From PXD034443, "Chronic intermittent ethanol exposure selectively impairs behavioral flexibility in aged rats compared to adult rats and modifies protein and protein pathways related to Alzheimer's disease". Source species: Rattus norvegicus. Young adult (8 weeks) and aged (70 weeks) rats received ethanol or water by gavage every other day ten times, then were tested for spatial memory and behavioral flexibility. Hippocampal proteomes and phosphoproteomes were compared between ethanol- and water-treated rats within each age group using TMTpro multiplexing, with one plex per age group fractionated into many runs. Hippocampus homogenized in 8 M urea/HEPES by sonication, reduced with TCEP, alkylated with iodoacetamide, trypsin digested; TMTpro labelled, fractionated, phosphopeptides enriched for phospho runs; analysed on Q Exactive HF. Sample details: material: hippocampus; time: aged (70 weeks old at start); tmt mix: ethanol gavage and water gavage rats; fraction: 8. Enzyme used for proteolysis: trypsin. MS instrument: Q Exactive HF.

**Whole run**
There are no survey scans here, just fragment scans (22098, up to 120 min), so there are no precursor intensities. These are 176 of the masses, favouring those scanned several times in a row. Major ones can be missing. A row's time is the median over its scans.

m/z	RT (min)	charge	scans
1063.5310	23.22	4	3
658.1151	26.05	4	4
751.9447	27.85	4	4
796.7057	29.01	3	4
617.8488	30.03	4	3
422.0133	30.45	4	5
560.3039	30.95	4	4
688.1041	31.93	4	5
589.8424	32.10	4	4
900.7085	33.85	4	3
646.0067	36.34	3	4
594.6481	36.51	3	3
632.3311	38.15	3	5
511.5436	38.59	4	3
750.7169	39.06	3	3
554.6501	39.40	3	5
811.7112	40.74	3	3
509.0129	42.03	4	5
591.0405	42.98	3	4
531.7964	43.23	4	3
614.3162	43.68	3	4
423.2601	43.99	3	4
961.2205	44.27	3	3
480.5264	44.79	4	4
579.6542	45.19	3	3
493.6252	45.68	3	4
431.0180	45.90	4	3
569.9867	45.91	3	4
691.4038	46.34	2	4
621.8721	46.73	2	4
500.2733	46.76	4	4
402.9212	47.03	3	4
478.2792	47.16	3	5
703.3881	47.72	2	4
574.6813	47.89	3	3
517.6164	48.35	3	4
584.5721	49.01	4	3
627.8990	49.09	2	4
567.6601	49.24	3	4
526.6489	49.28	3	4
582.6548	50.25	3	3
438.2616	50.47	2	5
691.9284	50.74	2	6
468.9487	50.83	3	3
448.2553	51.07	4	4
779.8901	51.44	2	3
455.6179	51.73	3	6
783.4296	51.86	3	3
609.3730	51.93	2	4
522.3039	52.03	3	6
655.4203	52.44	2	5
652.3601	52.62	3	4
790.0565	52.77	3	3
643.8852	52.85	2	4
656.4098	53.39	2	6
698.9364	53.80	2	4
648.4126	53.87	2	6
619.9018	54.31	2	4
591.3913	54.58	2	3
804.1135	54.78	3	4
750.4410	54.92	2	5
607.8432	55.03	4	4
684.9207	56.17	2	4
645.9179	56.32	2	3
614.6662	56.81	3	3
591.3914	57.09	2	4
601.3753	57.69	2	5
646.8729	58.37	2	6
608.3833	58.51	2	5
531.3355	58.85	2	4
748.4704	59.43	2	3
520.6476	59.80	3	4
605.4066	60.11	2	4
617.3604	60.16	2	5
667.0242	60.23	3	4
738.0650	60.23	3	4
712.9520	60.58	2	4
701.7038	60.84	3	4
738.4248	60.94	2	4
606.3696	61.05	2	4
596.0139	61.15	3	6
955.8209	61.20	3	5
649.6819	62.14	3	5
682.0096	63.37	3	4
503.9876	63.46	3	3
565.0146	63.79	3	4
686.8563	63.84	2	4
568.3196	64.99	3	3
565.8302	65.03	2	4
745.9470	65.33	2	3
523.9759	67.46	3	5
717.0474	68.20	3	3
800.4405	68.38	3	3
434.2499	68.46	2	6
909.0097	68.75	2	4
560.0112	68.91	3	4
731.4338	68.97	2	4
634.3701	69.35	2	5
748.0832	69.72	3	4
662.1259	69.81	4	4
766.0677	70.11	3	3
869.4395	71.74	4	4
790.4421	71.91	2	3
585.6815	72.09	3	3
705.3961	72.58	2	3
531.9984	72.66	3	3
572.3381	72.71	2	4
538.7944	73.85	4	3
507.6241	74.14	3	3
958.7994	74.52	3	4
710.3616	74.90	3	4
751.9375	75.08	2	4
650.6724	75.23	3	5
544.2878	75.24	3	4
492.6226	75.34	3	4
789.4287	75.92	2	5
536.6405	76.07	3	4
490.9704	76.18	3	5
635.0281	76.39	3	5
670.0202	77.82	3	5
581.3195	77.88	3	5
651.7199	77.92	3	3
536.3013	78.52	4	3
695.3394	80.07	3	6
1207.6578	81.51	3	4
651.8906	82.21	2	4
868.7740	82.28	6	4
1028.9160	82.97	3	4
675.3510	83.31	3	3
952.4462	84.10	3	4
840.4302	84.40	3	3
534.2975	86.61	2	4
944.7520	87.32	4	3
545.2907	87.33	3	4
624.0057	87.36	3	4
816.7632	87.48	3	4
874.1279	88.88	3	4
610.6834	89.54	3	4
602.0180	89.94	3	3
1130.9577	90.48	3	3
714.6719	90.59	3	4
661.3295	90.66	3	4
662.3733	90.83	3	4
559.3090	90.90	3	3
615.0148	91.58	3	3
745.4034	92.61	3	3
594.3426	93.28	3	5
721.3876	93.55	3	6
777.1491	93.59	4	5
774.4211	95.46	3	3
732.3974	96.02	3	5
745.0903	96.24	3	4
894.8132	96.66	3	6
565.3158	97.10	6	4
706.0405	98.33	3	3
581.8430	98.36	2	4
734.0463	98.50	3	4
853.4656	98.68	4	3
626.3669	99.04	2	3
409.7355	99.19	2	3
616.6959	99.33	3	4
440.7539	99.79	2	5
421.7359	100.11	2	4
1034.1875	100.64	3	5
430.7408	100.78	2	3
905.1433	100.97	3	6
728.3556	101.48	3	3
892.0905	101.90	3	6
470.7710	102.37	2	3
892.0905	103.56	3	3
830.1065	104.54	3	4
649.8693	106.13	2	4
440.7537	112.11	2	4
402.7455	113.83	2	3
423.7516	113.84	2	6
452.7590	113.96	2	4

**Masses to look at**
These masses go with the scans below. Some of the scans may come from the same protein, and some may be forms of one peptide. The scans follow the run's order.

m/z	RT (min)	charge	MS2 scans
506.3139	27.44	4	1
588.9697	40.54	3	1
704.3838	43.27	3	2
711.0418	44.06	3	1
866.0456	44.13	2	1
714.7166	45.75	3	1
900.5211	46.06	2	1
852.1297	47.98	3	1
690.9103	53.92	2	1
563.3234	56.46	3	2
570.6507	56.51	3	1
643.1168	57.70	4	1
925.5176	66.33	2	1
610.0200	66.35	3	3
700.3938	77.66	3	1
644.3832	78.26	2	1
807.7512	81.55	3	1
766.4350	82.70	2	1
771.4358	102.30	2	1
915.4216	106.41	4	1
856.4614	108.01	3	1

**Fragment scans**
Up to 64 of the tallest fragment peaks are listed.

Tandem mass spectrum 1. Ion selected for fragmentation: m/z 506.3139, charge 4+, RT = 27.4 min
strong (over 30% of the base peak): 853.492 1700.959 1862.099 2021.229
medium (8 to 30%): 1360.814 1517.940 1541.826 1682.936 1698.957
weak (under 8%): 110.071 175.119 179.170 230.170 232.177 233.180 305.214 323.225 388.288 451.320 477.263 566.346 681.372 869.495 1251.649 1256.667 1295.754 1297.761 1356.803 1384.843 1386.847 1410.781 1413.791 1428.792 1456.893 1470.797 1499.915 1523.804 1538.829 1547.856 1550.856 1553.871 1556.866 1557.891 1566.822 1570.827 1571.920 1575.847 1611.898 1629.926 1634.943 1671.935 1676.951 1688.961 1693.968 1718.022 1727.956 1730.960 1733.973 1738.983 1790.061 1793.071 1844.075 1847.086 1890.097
Proposed peptide: [+304.2071]-GDK[+304.2071]K[+304.2071]DDK[+304.2071] (highly likely, 90%)
Protein: Sodium/potassium-transporting ATPase subunit alpha-3 (Atp1a3, P06687)
Explained peaks:
y1: 451.320
tag ion: 305.214
y2: 566.346
b2: 477.263
b6: 1571.920
b5: 1456.893
y3: 681.372

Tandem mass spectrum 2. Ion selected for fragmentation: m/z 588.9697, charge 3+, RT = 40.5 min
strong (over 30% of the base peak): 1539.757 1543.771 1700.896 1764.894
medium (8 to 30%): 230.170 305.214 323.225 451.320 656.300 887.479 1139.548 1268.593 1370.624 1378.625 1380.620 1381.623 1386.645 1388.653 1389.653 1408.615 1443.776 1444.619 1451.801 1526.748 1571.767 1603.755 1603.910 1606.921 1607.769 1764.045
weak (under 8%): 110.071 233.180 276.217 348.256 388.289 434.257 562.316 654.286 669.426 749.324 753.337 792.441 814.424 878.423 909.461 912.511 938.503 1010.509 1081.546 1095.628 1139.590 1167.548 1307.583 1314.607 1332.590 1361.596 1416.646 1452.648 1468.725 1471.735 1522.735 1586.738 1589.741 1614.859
Proposed peptide: [+304.2071]-EQPLDEEM[+15.9949]K[+304.2071] with a sodium ion in place of a proton (+21.982 Da) (unlocalised) (about even, 40%)
Protein: Sodium/potassium-transporting ATPase subunit alpha-3 (Atp1a3, P06687), if the peptide is right
Explained peaks:
precursor: 1764.894
tag ion: 305.214
y1: 451.320
b5: 887.479
a7: 1139.548
b1: 434.257
b2: 562.316
y4-CH4SO: 814.424
y7-CH4SO: 1139.590
y4: 878.423
b7: 1167.548

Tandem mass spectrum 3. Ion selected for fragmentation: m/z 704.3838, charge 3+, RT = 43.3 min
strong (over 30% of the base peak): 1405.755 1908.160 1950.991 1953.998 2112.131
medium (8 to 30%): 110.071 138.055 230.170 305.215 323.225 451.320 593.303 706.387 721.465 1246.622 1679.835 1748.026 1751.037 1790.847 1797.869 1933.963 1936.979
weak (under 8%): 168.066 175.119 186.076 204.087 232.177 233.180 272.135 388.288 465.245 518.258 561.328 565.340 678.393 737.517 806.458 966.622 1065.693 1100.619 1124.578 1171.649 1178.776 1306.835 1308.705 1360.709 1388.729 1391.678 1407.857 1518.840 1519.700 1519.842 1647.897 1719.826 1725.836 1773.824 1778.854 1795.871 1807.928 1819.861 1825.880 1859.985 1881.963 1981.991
Proposed peptide: [+304.2071]-C[+57.0215]QIPALC[+57.0215]QDNRK[+304.2071] (almost certain, 99%)
Protein: a variant or close relative of Protein TANC1 (Tanc1, Q6F6B3)
Explained peaks:
y9: 1405.755
b3: 706.387
b2: 593.303
y3: 721.465
y1: 451.320
tag ion: 305.215
y9-NH3: 1388.729
a3: 678.393
b1: 465.245
y6: 1124.578
y10 iso1: 1519.842
y10: 1518.840
y8: 1308.705

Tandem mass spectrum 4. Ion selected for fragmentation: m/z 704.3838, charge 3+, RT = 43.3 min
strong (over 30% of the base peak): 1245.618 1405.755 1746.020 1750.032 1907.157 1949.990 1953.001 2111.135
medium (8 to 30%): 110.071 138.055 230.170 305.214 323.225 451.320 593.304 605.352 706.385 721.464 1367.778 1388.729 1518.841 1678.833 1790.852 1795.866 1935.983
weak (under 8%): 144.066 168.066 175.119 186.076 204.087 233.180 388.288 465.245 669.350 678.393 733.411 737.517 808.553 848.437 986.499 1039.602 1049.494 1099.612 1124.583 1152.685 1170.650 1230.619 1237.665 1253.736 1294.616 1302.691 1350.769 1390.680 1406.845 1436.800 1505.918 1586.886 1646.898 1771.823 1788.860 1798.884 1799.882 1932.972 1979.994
The same precursor as scan 3 and at about the same time. Shared peaks include that scan's b1, b2, b3, y1, y3, y6, y9 and y10.
Proposed peptide: [+304.2071]-C[+57.0215]QIPALC[+57.0215]QDNRK[+304.2071] (almost certain, 99%)
Protein: a variant or close relative of Protein TANC1 (Tanc1, Q6F6B3)
Explained peaks:
precursor: 2111.135
y9: 1405.755
b3: 706.385
y3: 721.464
b2: 593.304
y10: 1518.841
tag ion: 305.214
y9-NH3: 1388.729
y1: 451.320
b1: 465.245
a3: 678.393
y6: 1124.583
b9: 1390.680
y11: 1646.898
y7: 1237.665

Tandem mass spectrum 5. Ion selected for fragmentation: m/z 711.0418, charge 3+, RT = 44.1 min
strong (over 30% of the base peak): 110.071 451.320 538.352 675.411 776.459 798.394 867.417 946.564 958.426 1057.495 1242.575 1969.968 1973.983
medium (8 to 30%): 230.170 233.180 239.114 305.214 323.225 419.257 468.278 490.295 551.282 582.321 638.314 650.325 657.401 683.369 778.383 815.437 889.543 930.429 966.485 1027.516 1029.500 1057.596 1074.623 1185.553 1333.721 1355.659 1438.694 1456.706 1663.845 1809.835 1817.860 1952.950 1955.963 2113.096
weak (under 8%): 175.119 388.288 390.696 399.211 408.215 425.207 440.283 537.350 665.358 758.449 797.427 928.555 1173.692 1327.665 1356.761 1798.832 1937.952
Proposed peptide: [+304.2071]-YNTDC[+57.0215]VQGLTHSK[+304.2071] (almost certain, 99%)
Protein: Sodium/potassium-transporting ATPase subunit alpha-3 (Atp1a3, P06687)
Explained peaks:
y2: 538.352
y3: 675.411
b5: 958.426
b4: 798.394
y4: 776.459
b8: 1242.575
immonium H: 110.071
y6: 946.564
b6: 1057.495
y1: 451.320
y7-NH3: 1057.596
b7: 1185.553
b2: 582.321
b3: 683.369
b1: 468.278
y3-H2O: 657.401
tag ion: 305.214
b9: 1355.659
b10: 1456.706
a5: 930.429
a6: 1029.500
y5: 889.543
b10-H2O: 1438.694
y9: 1333.721
y7: 1074.623
int TH: 239.114
y12: 1663.845
a1: 440.283
y8: 1173.692
a9: 1327.665
y6-H2O: 928.555
y4-H2O: 758.449
b3-H2O: 665.358

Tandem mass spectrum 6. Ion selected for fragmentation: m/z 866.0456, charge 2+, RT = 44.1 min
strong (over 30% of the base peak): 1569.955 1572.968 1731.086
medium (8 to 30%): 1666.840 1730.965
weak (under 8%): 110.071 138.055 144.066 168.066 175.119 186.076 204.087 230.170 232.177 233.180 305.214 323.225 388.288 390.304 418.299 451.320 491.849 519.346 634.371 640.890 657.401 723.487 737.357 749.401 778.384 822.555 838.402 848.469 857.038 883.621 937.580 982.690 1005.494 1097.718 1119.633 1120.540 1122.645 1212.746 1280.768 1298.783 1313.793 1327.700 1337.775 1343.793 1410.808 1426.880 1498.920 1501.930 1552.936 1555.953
Proposed peptide: [+304.2071]-LTDDVK[+304.2071]K[+304.2071] (almost certain, 99%)
Protein: Splicing factor 3b, subunit 2 (Predicted), isoform CRA_a (Sf3b2, A6HZ38)
Explained peaks:
precursor: 1731.086
y4: 1097.718
y3: 982.690
b4: 749.401
tag ion: 305.214
b1: 418.299
y1: 451.320
y6: 1313.793
y2: 883.621
b6: 1280.768
b3: 634.371
precursor-H2O++: 857.038
b5: 848.469
y5: 1212.746
a1: 390.304
b2: 519.346
b6++: 640.890
y6++: 657.401

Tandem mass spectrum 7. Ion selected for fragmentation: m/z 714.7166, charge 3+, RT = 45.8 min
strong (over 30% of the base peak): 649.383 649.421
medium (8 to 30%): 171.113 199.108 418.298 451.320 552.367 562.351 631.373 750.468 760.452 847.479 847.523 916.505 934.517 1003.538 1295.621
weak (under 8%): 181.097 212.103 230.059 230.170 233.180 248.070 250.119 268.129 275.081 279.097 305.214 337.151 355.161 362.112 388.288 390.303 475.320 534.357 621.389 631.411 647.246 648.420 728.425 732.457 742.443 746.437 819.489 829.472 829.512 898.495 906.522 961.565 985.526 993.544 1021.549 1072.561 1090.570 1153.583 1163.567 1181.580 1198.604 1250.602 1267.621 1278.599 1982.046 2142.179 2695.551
Proposed peptide: [+304.2071]-LGSSPTSSC[+57.0215]NPTPTK[+304.2071] (almost certain, 99%)
Protein: Sperm antigen with calponin homology and coiled-coil domains 1 (Specc1, A0A0G2K5D7)
Explained peaks:
y3: 649.421
b4: 649.383
y2: 552.367
y1: 451.320
y5: 847.523
b3: 562.351
b10: 1295.621
b6: 847.479
b7-H2O: 916.505
b4-H2O: 631.373
int PT-CO: 171.113
b8-H2O: 1003.538
y4: 750.468
int PT: 199.108
b1: 418.298
b7: 934.517
b8: 1021.549
b9: 1181.580
b6-H2O: 829.472
a4: 621.389
int PT-H2O: 181.097
int C[+57.0215]N: 275.081
tag ion: 305.214
a6: 819.489
y5-H2O: 829.512
a9: 1153.583
b2: 475.320
y4-H2O: 732.457
a3: 534.357
a10: 1267.621
y3-H2O: 631.411
b9-H2O: 1163.567
int NP: 212.103
int PTSSC[+57.0215]N: 647.246
b10-NH3: 1278.599
y6: 961.565
a7: 906.522
int SC[+57.0215]: 248.070
a1: 390.303
b5-H2O: 728.425
int SC[+57.0215]N: 362.112
int SC[+57.0215]-H2O: 230.059
b5: 746.437

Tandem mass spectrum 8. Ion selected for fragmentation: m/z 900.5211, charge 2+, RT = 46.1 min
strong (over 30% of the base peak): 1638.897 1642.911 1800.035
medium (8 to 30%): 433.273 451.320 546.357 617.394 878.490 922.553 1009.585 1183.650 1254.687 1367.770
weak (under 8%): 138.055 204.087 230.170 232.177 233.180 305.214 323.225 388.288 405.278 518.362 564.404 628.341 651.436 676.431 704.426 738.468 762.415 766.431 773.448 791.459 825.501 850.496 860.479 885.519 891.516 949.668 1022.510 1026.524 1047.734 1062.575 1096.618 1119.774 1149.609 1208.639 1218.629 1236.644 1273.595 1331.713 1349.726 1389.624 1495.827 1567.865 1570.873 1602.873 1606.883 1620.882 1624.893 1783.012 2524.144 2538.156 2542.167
Proposed peptide: [+304.2071]-QIASSSPSSSLK[+304.2071] (almost certain, 99%)
Protein: a variant or close relative of Protein TANC1 (Tanc1, Q6F6B3)
Explained peaks:
precursor: 1800.035
y6: 922.553
b1: 433.273
y1: 451.320
b6: 878.490
b2: 546.357
y10: 1254.687
y9: 1183.650
b3: 617.394
y11: 1367.770
y7: 1009.585
b5: 791.459
b4: 704.426
b6-H2O: 860.479
y8: 1096.618
y3: 651.436
tag ion: 305.214
y2: 564.404
b11: 1349.726
precursor-H2O++: 891.516
y4: 738.468
b10: 1236.644
a1: 405.278
a6: 850.496
a2: 518.362
b5-H2O: 773.448
b9: 1149.609
b8: 1062.575
a10: 1208.639
b10-H2O: 1218.629
b11-H2O: 1331.713
y5: 825.501
a4: 676.431

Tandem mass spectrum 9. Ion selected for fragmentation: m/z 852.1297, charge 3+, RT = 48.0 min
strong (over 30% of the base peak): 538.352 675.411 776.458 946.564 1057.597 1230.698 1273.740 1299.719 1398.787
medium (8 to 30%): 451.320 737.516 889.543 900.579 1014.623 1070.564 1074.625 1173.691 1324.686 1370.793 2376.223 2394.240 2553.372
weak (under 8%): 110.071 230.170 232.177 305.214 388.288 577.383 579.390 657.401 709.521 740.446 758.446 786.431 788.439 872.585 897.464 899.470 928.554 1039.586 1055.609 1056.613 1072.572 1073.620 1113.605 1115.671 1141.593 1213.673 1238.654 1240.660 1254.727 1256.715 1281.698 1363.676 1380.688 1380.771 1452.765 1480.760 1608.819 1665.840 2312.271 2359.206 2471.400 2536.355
Compared with scan 5, this peptide measures about 423.26 Da heavier. The peaks in common include scan 5's y1, y2, y3, y4, y5, y6, y7 and y8. Moved by the same mass: that scan's b6 to 1480.760 (b7 here), b7 to 1608.819 (b8 here), b8 to 1665.840 (b9 here).
Proposed peptide: [+304.2071]-K[+304.2071]YNTDC[+47.9847]VQGLTHSK[+304.2071] (highly likely, 90%)
Protein: Sodium/potassium-transporting ATPase subunit alpha-3 (Atp1a3, P06687)
Explained peaks:
b5: 1230.698
y6: 946.564
y7-NH3: 1057.597
y4: 776.458
y2: 538.352
y3: 675.411
b1: 737.516
y8: 1173.691
y7: 1074.625
b2: 900.579
b3: 1014.623
y1: 451.320
y5: 889.543
y9: 1324.686
b4: 1115.671
y7-H2O: 1056.613
tag ion: 305.214
y6-H2O: 928.554
immonium H: 110.071
b6-H2O: 1363.676
a1: 709.521
b7: 1480.760
b9: 1665.840
y3-H2O: 657.401
b5-NH3: 1213.673
y4-H2O: 758.446
a2: 872.585
b8: 1608.819
a7: 1452.765

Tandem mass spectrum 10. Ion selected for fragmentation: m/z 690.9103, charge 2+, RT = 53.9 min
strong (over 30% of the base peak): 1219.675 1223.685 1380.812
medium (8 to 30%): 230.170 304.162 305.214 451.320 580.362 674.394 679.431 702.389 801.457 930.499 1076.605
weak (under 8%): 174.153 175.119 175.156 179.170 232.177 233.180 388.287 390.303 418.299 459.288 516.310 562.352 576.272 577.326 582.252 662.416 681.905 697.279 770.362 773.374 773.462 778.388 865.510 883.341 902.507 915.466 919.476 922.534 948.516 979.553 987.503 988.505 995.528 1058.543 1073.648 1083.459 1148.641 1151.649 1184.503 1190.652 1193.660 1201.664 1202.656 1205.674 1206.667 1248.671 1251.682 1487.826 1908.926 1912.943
Proposed peptide: [+304.2071]-PGGWVEK[+304.2071] (almost certain, 99%)
Protein: Sodium/potassium-transporting ATPase subunit alpha-3 (Atp1a3, P06687) (or a close relative)
Explained peaks:
precursor: 1380.812
b4: 702.389
b5: 801.457
y2: 580.362
b6: 930.499
tag ion: 305.214
y3: 679.431
y1: 451.320
a4: 674.394
b3: 516.310
y4: 865.510
y6: 979.553
y5: 922.534
b2: 459.288
a5: 773.462
y2-H2O: 562.352
a6: 902.507
precursor-H2O++: 681.905

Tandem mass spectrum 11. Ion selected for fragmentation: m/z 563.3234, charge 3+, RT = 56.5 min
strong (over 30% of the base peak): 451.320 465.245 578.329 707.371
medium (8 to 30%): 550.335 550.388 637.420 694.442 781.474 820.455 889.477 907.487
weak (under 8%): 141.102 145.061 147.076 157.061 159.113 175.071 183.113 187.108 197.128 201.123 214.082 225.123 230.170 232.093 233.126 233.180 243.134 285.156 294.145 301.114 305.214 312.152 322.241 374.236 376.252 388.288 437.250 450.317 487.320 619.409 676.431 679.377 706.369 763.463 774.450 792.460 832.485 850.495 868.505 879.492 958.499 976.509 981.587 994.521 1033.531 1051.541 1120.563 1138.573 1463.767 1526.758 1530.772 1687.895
Proposed peptide: [+304.2071]-C[+57.0215]IELSSGSVK[+304.2071] (almost certain, 99%)
Protein: Sodium/potassium-transporting ATPase subunit alpha-3 (Atp1a3, P06687)
Explained peaks:
b3: 707.371
y1: 451.320
b2: 578.329
b1: 465.245
b4: 820.455
y2: 550.388
y4: 694.442
y3: 637.420
b5: 907.487
y5: 781.474
a2: 550.335
b5-H2O: 889.477
b8-H2O: 1120.563
y6: 868.505
a3: 679.377
int SSG-H2O: 214.082
int SV-CO: 159.113
y4-H2O: 676.431
tag ion: 305.214
y5-H2O: 763.463
y6-H2O: 850.495
a4: 792.460
int SS-H2O: 157.061
int SG: 145.061
int SSG: 232.093
b7-H2O: 1033.531
int IE: 243.134
int SS: 175.071
b6-H2O: 976.509
a1: 437.250
int LS: 201.123
int LS-H2O: 183.113
b8: 1138.573
int IE-H2O: 225.123
b6: 994.521
b7: 1051.541
int SS-CO: 147.076
int SV: 187.108
a5: 879.492
y3-H2O: 619.409
y7: 981.587

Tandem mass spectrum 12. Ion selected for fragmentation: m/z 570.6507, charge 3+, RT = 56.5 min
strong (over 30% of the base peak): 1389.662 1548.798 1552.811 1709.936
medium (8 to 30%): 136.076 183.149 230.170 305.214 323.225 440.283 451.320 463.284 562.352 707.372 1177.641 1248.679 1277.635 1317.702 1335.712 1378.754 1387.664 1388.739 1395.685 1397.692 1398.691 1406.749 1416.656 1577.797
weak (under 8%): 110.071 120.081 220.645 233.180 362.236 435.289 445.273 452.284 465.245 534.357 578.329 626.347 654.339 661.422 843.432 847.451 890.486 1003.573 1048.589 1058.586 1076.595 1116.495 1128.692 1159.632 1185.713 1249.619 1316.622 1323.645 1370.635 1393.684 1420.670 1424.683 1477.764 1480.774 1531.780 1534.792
Proposed peptide: unassigned

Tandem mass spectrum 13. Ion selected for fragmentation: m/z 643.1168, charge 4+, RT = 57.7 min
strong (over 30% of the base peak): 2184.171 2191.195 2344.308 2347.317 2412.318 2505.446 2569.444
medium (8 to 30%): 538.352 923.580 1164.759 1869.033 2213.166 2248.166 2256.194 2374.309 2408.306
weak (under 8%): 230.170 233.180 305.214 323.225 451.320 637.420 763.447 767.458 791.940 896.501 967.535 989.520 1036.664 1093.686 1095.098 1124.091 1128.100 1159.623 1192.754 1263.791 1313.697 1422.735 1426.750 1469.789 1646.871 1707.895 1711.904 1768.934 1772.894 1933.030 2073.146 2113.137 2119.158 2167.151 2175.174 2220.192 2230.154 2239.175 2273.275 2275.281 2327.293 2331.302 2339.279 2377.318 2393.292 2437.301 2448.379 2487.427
Proposed peptide: [+304.2071]-K[+304.2071]ADIGVAM[+15.9949]GIAGSDVSK[+304.2071] with a sodium ion in place of a proton (+21.982 Da) (unlocalised) (about even, 40%)
Protein: Sodium/potassium-transporting ATPase subunit alpha-3 (Atp1a3, P06687), if the peptide is right
Explained peaks:
precursor: 2569.444
b3: 923.580
b14-CH4SO: 1869.033
a6: 1164.759
y2: 538.352
y3: 637.420
b6: 1192.754
b14: 1933.030
b5: 1093.686
y14: 1646.871
b7: 1263.791
y1: 451.320
tag ion: 305.214
y13-CH4SO: 1469.789
y9: 1159.623
y16-CH4SO: 1768.934
b4: 1036.664
y11-CH4SO: 1313.697
y7: 989.520

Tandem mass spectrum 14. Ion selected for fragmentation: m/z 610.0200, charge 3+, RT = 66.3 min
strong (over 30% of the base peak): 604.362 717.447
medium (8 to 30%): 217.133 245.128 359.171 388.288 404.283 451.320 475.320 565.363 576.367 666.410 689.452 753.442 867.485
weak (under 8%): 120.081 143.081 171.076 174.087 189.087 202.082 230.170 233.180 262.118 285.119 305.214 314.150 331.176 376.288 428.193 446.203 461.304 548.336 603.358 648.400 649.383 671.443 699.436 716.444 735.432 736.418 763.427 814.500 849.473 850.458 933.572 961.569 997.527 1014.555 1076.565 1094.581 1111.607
Proposed peptide: [+304.2071]-VAEIPFNSTNK[+304.2071] (almost certain, 99%)
Protein: Sodium/potassium-transporting ATPase subunit alpha-3 (Atp1a3, P06687) (or a close relative)
Explained peaks:
b3: 604.362
b4: 717.447
y2: 565.363
y1: 451.320
y3: 666.410
int PF-CO: 217.133
y4: 753.442
b1: 404.283
b2: 475.320
int PFN: 359.171
a4: 689.452
y5: 867.485
int PF: 245.128
a3: 576.367
tag ion: 305.214
y5-NH3: 850.458
b6: 961.569
y7-NH3: 1094.581
a1: 376.288
y7: 1111.607
y2-NH3: 548.336
y6: 1014.555
int NS: 202.082
y6-NH3: 997.527
immonium F: 120.081
int PFNS: 446.203
y4-H2O: 735.432
y5-H2O: 849.473
y3-NH3: 649.383
b4-H2O: 699.436
a6: 933.572
int NS-CO: 174.087
int FN: 262.118
int ST-H2O: 171.076
y3-H2O: 648.400
b5: 814.500
y4-NH3: 736.418
int ST: 189.087

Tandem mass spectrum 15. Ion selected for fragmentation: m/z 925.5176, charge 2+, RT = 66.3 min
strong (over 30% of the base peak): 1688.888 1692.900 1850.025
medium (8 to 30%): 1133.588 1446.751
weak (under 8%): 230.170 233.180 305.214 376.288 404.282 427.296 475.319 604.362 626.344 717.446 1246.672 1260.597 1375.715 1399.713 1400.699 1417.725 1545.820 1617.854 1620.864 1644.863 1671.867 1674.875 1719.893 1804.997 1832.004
Proposed peptide: unidentified

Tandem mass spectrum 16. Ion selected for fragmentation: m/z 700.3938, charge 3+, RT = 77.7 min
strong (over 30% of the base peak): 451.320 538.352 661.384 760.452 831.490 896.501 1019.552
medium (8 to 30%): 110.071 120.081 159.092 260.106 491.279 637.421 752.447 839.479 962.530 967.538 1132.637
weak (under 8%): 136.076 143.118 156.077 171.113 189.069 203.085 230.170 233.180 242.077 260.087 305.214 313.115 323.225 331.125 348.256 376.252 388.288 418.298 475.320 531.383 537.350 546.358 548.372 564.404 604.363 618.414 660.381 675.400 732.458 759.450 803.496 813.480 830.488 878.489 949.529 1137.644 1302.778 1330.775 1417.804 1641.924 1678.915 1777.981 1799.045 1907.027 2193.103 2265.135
Proposed peptide: [+304.2071]-ADIGVAMGIAGSDVSK[+304.2071] (almost certain, 99%)
Protein: Sodium/potassium-transporting ATPase subunit alpha-3 (Atp1a3, P06687)
Explained peaks:
b6: 831.490
b5: 760.452
b8: 1019.552
b4: 661.384
y2: 538.352
y6: 896.501
y1: 451.320
b7: 962.530
y3: 637.421
y7: 967.538
y4: 752.447
y5: 839.479
b2: 491.279
int AMG: 260.106
b9: 1132.637
b3: 604.363
a5: 732.458
tag ion: 305.214
int IG-CO: 143.118
int AGSD: 331.125
y6-H2O: 878.489
int AM: 203.085
y7-H2O: 949.529
b6-H2O: 813.480
y9: 1137.644
a6: 803.496
int IG: 171.113
b1: 376.252
int MG: 189.069
int GSD-H2O: 242.077
int GSD: 260.087
a1: 348.256

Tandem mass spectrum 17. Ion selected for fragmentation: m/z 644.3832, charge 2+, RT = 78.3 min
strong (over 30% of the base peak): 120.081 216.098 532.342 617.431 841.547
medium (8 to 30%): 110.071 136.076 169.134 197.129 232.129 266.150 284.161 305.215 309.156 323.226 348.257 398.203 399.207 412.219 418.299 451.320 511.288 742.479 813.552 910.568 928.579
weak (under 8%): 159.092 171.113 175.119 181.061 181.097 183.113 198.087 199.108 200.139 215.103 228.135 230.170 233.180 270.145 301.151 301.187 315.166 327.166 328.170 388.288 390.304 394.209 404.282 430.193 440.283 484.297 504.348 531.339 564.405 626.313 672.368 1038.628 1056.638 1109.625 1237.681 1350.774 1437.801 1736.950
Proposed peptide: [+304.2071]-LNIPVSQVN (almost certain, 99%)
Protein: Sodium/potassium-transporting ATPase subunit alpha-3 (Atp1a3, P06687) (or a close relative)
Explained peaks:
b2: 532.342
a3: 617.431
b5: 841.547
int SQ: 216.098
b4: 742.479
b1: 418.299
int PV-CO: 169.134
int PV: 197.129
int PVS-H2O: 266.150
y2: 232.129
b6-H2O: 910.568
int PVS: 284.161
tag ion: 305.215
int PVSQ: 412.219
b6: 928.579
a5: 813.552
int PVSQV: 511.288
b7: 1056.638
int VSQ: 315.166
y2-NH3: 215.103
a1: 390.304
b7-H2O: 1038.628
int NI-CO: 200.139
a2: 504.348
int SQ-H2O: 198.087
int NI: 228.135
y6-NH3: 626.313
y4-NH3: 430.193

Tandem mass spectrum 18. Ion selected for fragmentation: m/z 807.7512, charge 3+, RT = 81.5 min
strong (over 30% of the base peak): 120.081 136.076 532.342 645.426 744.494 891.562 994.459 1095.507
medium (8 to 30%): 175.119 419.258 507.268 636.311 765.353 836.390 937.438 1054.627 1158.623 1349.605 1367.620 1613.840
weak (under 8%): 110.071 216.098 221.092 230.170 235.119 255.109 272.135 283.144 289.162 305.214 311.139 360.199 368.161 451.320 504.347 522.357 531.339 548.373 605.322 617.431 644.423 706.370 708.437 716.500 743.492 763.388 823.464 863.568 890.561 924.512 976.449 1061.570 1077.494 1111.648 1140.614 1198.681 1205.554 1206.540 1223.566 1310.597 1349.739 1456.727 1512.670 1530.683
Proposed peptide: [+304.2071]-NIIVFYGSQTGTAEEFANR (almost certain, 99%)
Protein: NADPH--cytochrome P450 reductase (Por, P00388)
Explained peaks:
b4: 744.494
b3: 645.426
b5: 891.562
immonium F: 120.081
b2: 532.342
y9: 994.459
immonium Y: 136.076
y10: 1095.507
y7: 836.390
y6: 765.353
y13: 1367.620
y5: 636.311
y4: 507.268
y8: 937.438
b1: 419.258
b6: 1054.627
y1: 175.119
y13-H2O: 1349.605
int FY-CO: 283.144
y10-H2O: 1077.494
b7: 1111.648
y3: 360.199
y11: 1223.566
a2: 504.347
a5: 863.568
y12: 1310.597
a3: 617.431
y11-NH3: 1206.540
y9-H2O: 976.449
y14: 1530.683
int FYG: 368.161
a4: 716.500
int FY: 311.139
y2: 289.162
y11-H2O: 1205.554
int SQ: 216.098
int YG: 221.092
y14-H2O: 1512.670
tag ion: 305.214
b8: 1198.681
y2-NH3: 272.135

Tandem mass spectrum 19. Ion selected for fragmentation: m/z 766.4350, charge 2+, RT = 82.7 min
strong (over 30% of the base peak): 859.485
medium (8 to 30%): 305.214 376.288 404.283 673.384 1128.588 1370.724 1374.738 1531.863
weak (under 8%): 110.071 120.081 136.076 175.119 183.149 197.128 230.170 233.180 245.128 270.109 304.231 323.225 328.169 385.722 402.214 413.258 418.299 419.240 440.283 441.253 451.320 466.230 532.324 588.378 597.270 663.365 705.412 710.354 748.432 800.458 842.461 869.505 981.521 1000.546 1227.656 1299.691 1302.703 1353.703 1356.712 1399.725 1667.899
Proposed peptide: [+304.2071]-VPGDPVMIPFR (almost certain, 99%)
Protein: Protein TANC1 (Tanc1, Q6F6B3)
Explained peaks:
y7: 859.485
y10: 1128.588
b1: 404.283
precursor: 1531.863
a1: 376.288
b4: 673.384
tag ion: 305.214
y3-NH3: 402.214
y3: 419.240
y1: 175.119
int PVM: 328.169
immonium F: 120.081
int PGDPVM: 597.270
int PGD: 270.109
b7: 1000.546
b6: 869.505
int PVMI: 441.253
int PV: 197.128
y7-NH3: 842.461
int PGDPV: 466.230
y4: 532.324
y5: 663.365
int PF: 245.128

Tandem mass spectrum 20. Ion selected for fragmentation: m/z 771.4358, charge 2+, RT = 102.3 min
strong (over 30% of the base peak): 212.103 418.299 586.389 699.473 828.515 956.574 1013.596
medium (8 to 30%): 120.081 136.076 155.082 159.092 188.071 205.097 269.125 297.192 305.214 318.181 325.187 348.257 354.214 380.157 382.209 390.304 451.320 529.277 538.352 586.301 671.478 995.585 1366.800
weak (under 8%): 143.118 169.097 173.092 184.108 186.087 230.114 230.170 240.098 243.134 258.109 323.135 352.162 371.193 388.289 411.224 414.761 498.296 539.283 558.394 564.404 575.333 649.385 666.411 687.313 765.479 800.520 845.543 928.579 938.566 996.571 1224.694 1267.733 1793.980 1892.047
Proposed peptide: [+304.2071]-LPALEQGPGGLW (almost certain, 99%)
Protein: Valine--tRNA ligase (Vars1, Q04462)
Explained peaks:
b1: 418.299
b4: 699.473
b7: 1013.596
b3: 586.389
b5: 828.515
int GPG: 212.103
b6: 956.574
y1: 205.097
a1: 390.304
int GP: 155.082
y5: 529.277
tag ion: 305.214
int PGGL: 325.187
int GPGG: 269.125
b7-H2O: 995.585
y2: 318.181
y6: 586.301
a4: 671.478
immonium W: 159.092
int EQ-CO: 230.114
b7-NH3: 996.571
int EQ-H2O: 240.098
a6: 928.579
int PA: 169.097
int QG: 186.087
int PALEQ: 539.283
int EQ: 258.109
a3: 558.394
a5: 800.520
int LEQ: 371.193
b10: 1224.694
b6-H2O: 938.566
int PALE: 411.224
int LE: 243.134

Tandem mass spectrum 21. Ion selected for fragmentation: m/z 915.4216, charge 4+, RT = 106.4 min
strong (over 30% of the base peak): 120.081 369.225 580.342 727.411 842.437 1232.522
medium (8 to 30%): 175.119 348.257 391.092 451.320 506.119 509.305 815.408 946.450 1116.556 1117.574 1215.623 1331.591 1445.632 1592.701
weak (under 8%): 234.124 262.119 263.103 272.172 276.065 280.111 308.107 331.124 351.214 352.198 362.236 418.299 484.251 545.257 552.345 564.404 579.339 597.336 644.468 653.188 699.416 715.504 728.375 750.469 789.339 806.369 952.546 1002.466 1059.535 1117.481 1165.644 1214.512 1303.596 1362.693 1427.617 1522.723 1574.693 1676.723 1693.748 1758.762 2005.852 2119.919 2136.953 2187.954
Proposed peptide: [+304.2071]-GFAFDC[+57.0215]DDVNFTTDNLC[+57.0215]FVGLMSMIDPPR (almost certain, 99%)
Protein: Sodium/potassium-transporting ATPase subunit alpha-3 (Atp1a3, P06687)
Explained peaks:
y3: 369.225
b8: 1232.522
b3: 580.342
b5: 842.437
b4: 727.411
immonium F: 120.081
y10: 1116.556
y7: 815.408
b11: 1592.701
y8: 946.450
b9: 1331.591
y1: 175.119
b2: 509.305
int DC[+57.0215]D: 391.092
b10: 1445.632
y11: 1215.623
int DC[+57.0215]DD: 506.119
y12: 1362.693
b16: 2136.953
y13: 1522.723
int DC[+57.0215]: 276.065
b6: 1002.466
y5: 597.336
y6: 728.375
y3-NH3: 352.198
y4: 484.251
y9: 1059.535
int FD: 263.103
b16-NH3: 2119.919
y3-H2O: 351.214
a4: 699.416
int NF: 262.119
b11-H2O: 1574.693
b1: 362.236
int C[+57.0215]F-CO: 280.111
b8-H2O: 1214.512
b12: 1693.748
y2: 272.172
int C[+57.0215]F: 308.107
b10-H2O: 1427.617
int TDN: 331.124
int NF-CO: 234.124
a9: 1303.596
b12-NH3: 1676.723
a3: 552.345
b15-H2O: 2005.852

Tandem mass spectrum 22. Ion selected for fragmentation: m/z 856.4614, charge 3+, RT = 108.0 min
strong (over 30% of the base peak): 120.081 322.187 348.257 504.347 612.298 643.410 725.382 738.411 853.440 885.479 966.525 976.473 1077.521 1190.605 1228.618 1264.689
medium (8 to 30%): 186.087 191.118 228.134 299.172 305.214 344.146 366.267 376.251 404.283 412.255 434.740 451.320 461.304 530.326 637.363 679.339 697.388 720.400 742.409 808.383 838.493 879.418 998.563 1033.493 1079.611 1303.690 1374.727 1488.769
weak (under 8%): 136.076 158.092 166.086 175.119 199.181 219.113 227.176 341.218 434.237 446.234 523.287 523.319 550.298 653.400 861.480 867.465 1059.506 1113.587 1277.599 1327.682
Proposed peptide: [+304.2071]-VGC[+47.9847]LQLINALITPAEELDFR (highly likely, 90%)
Protein: Protein diaphanous homolog 1 (Diaph1, F1M775)
Explained peaks:
y8: 976.473
y9: 1077.521
y10: 1190.605
b5: 853.440
b6: 966.525
immonium F: 120.081
b4: 725.382
y2: 322.187
b3: 612.298
b9: 1264.689
b1: 404.283
y11: 1303.690
int INA: 299.172
b7: 1079.611
y13: 1488.769
b2: 461.304
int LINA: 412.255
a4: 697.388
y7: 879.418
int IN: 228.134
y12: 1374.727
int NA: 186.087
y5: 679.339
tag ion: 305.214
y6: 808.383
y1: 175.119
int LIN: 341.218
y1-NH3: 158.092
int LI-CO: 199.181
int LI: 227.176
y3++: 219.113
y9-H2O: 1059.506
y4: 550.298

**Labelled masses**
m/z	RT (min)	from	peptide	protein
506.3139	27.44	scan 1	[+304.2071]-GDK[+304.2071]K[+304.2071]DDK[+304.2071]	Atp1a3
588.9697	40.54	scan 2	[+304.2071]-EQPLDEEM[+15.9949]K[+304.2071] with a sodium ion in place of a proton (+21.982 Da) (unlocalised) (only a guess)	Atp1a3, if the peptide is right
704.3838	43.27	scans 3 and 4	[+304.2071]-C[+57.0215]QIPALC[+57.0215]QDNRK[+304.2071]	a variant or close relative of Tanc1
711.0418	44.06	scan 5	[+304.2071]-YNTDC[+57.0215]VQGLTHSK[+304.2071]	Atp1a3
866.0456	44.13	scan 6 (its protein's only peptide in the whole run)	[+304.2071]-LTDDVK[+304.2071]K[+304.2071]	Sf3b2 (rests on one peptide)
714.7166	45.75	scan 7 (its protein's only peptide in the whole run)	[+304.2071]-LGSSPTSSC[+57.0215]NPTPTK[+304.2071]	Specc1 (rests on one peptide)
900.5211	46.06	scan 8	[+304.2071]-QIASSSPSSSLK[+304.2071]	a variant or close relative of Tanc1
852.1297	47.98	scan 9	[+304.2071]-K[+304.2071]YNTDC[+47.9847]VQGLTHSK[+304.2071]	Atp1a3
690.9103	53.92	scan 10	[+304.2071]-PGGWVEK[+304.2071]	Atp1a3 (or a close relative)
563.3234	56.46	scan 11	[+304.2071]-C[+57.0215]IELSSGSVK[+304.2071]	Atp1a3
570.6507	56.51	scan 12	unknown	-
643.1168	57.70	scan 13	[+304.2071]-K[+304.2071]ADIGVAM[+15.9949]GIAGSDVSK[+304.2071] plus a sodium ion in place of a proton (+21.982 Da), site not determined (only a guess)	Atp1a3, if the peptide is right
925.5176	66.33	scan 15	unknown	-
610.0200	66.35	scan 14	[+304.2071]-VAEIPFNSTNK[+304.2071]	Atp1a3 (or a close relative)
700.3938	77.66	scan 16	[+304.2071]-ADIGVAMGIAGSDVSK[+304.2071]	Atp1a3
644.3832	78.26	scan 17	[+304.2071]-LNIPVSQVN	Atp1a3 (or a close relative)
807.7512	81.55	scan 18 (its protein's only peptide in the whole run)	[+304.2071]-NIIVFYGSQTGTAEEFANR	Por (rests on one peptide)
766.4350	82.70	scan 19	[+304.2071]-VPGDPVMIPFR	Tanc1
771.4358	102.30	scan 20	[+304.2071]-LPALEQGPGGLW	Vars1
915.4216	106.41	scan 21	[+304.2071]-GFAFDC[+57.0215]DDVNFTTDNLC[+57.0215]FVGLMSMIDPPR	Atp1a3
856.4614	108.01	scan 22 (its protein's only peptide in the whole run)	[+304.2071]-VGC[+47.9847]LQLINALITPAEELDFR	Diaph1 (rests on one peptide)

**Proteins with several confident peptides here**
- Scans 1, 5, 9, 10, 11, 14, 16, 17 and 21: 9 peptides of Sodium/potassium-transporting ATPase subunit alpha-3 (Atp1a3, P06687). These scans cover residues 2-8, 44-57, 449-458, 467-477, 558-586, 638-646, 718-733 and 1003-1009 of its 1013 residues. 3 of the peptides could also come from a close relative. Scans 2 and 13 may belong here too.
- Scans 3, 4, 8 and 19: 3 peptides of Protein TANC1 (Tanc1, Q6F6B3) or of its close relatives.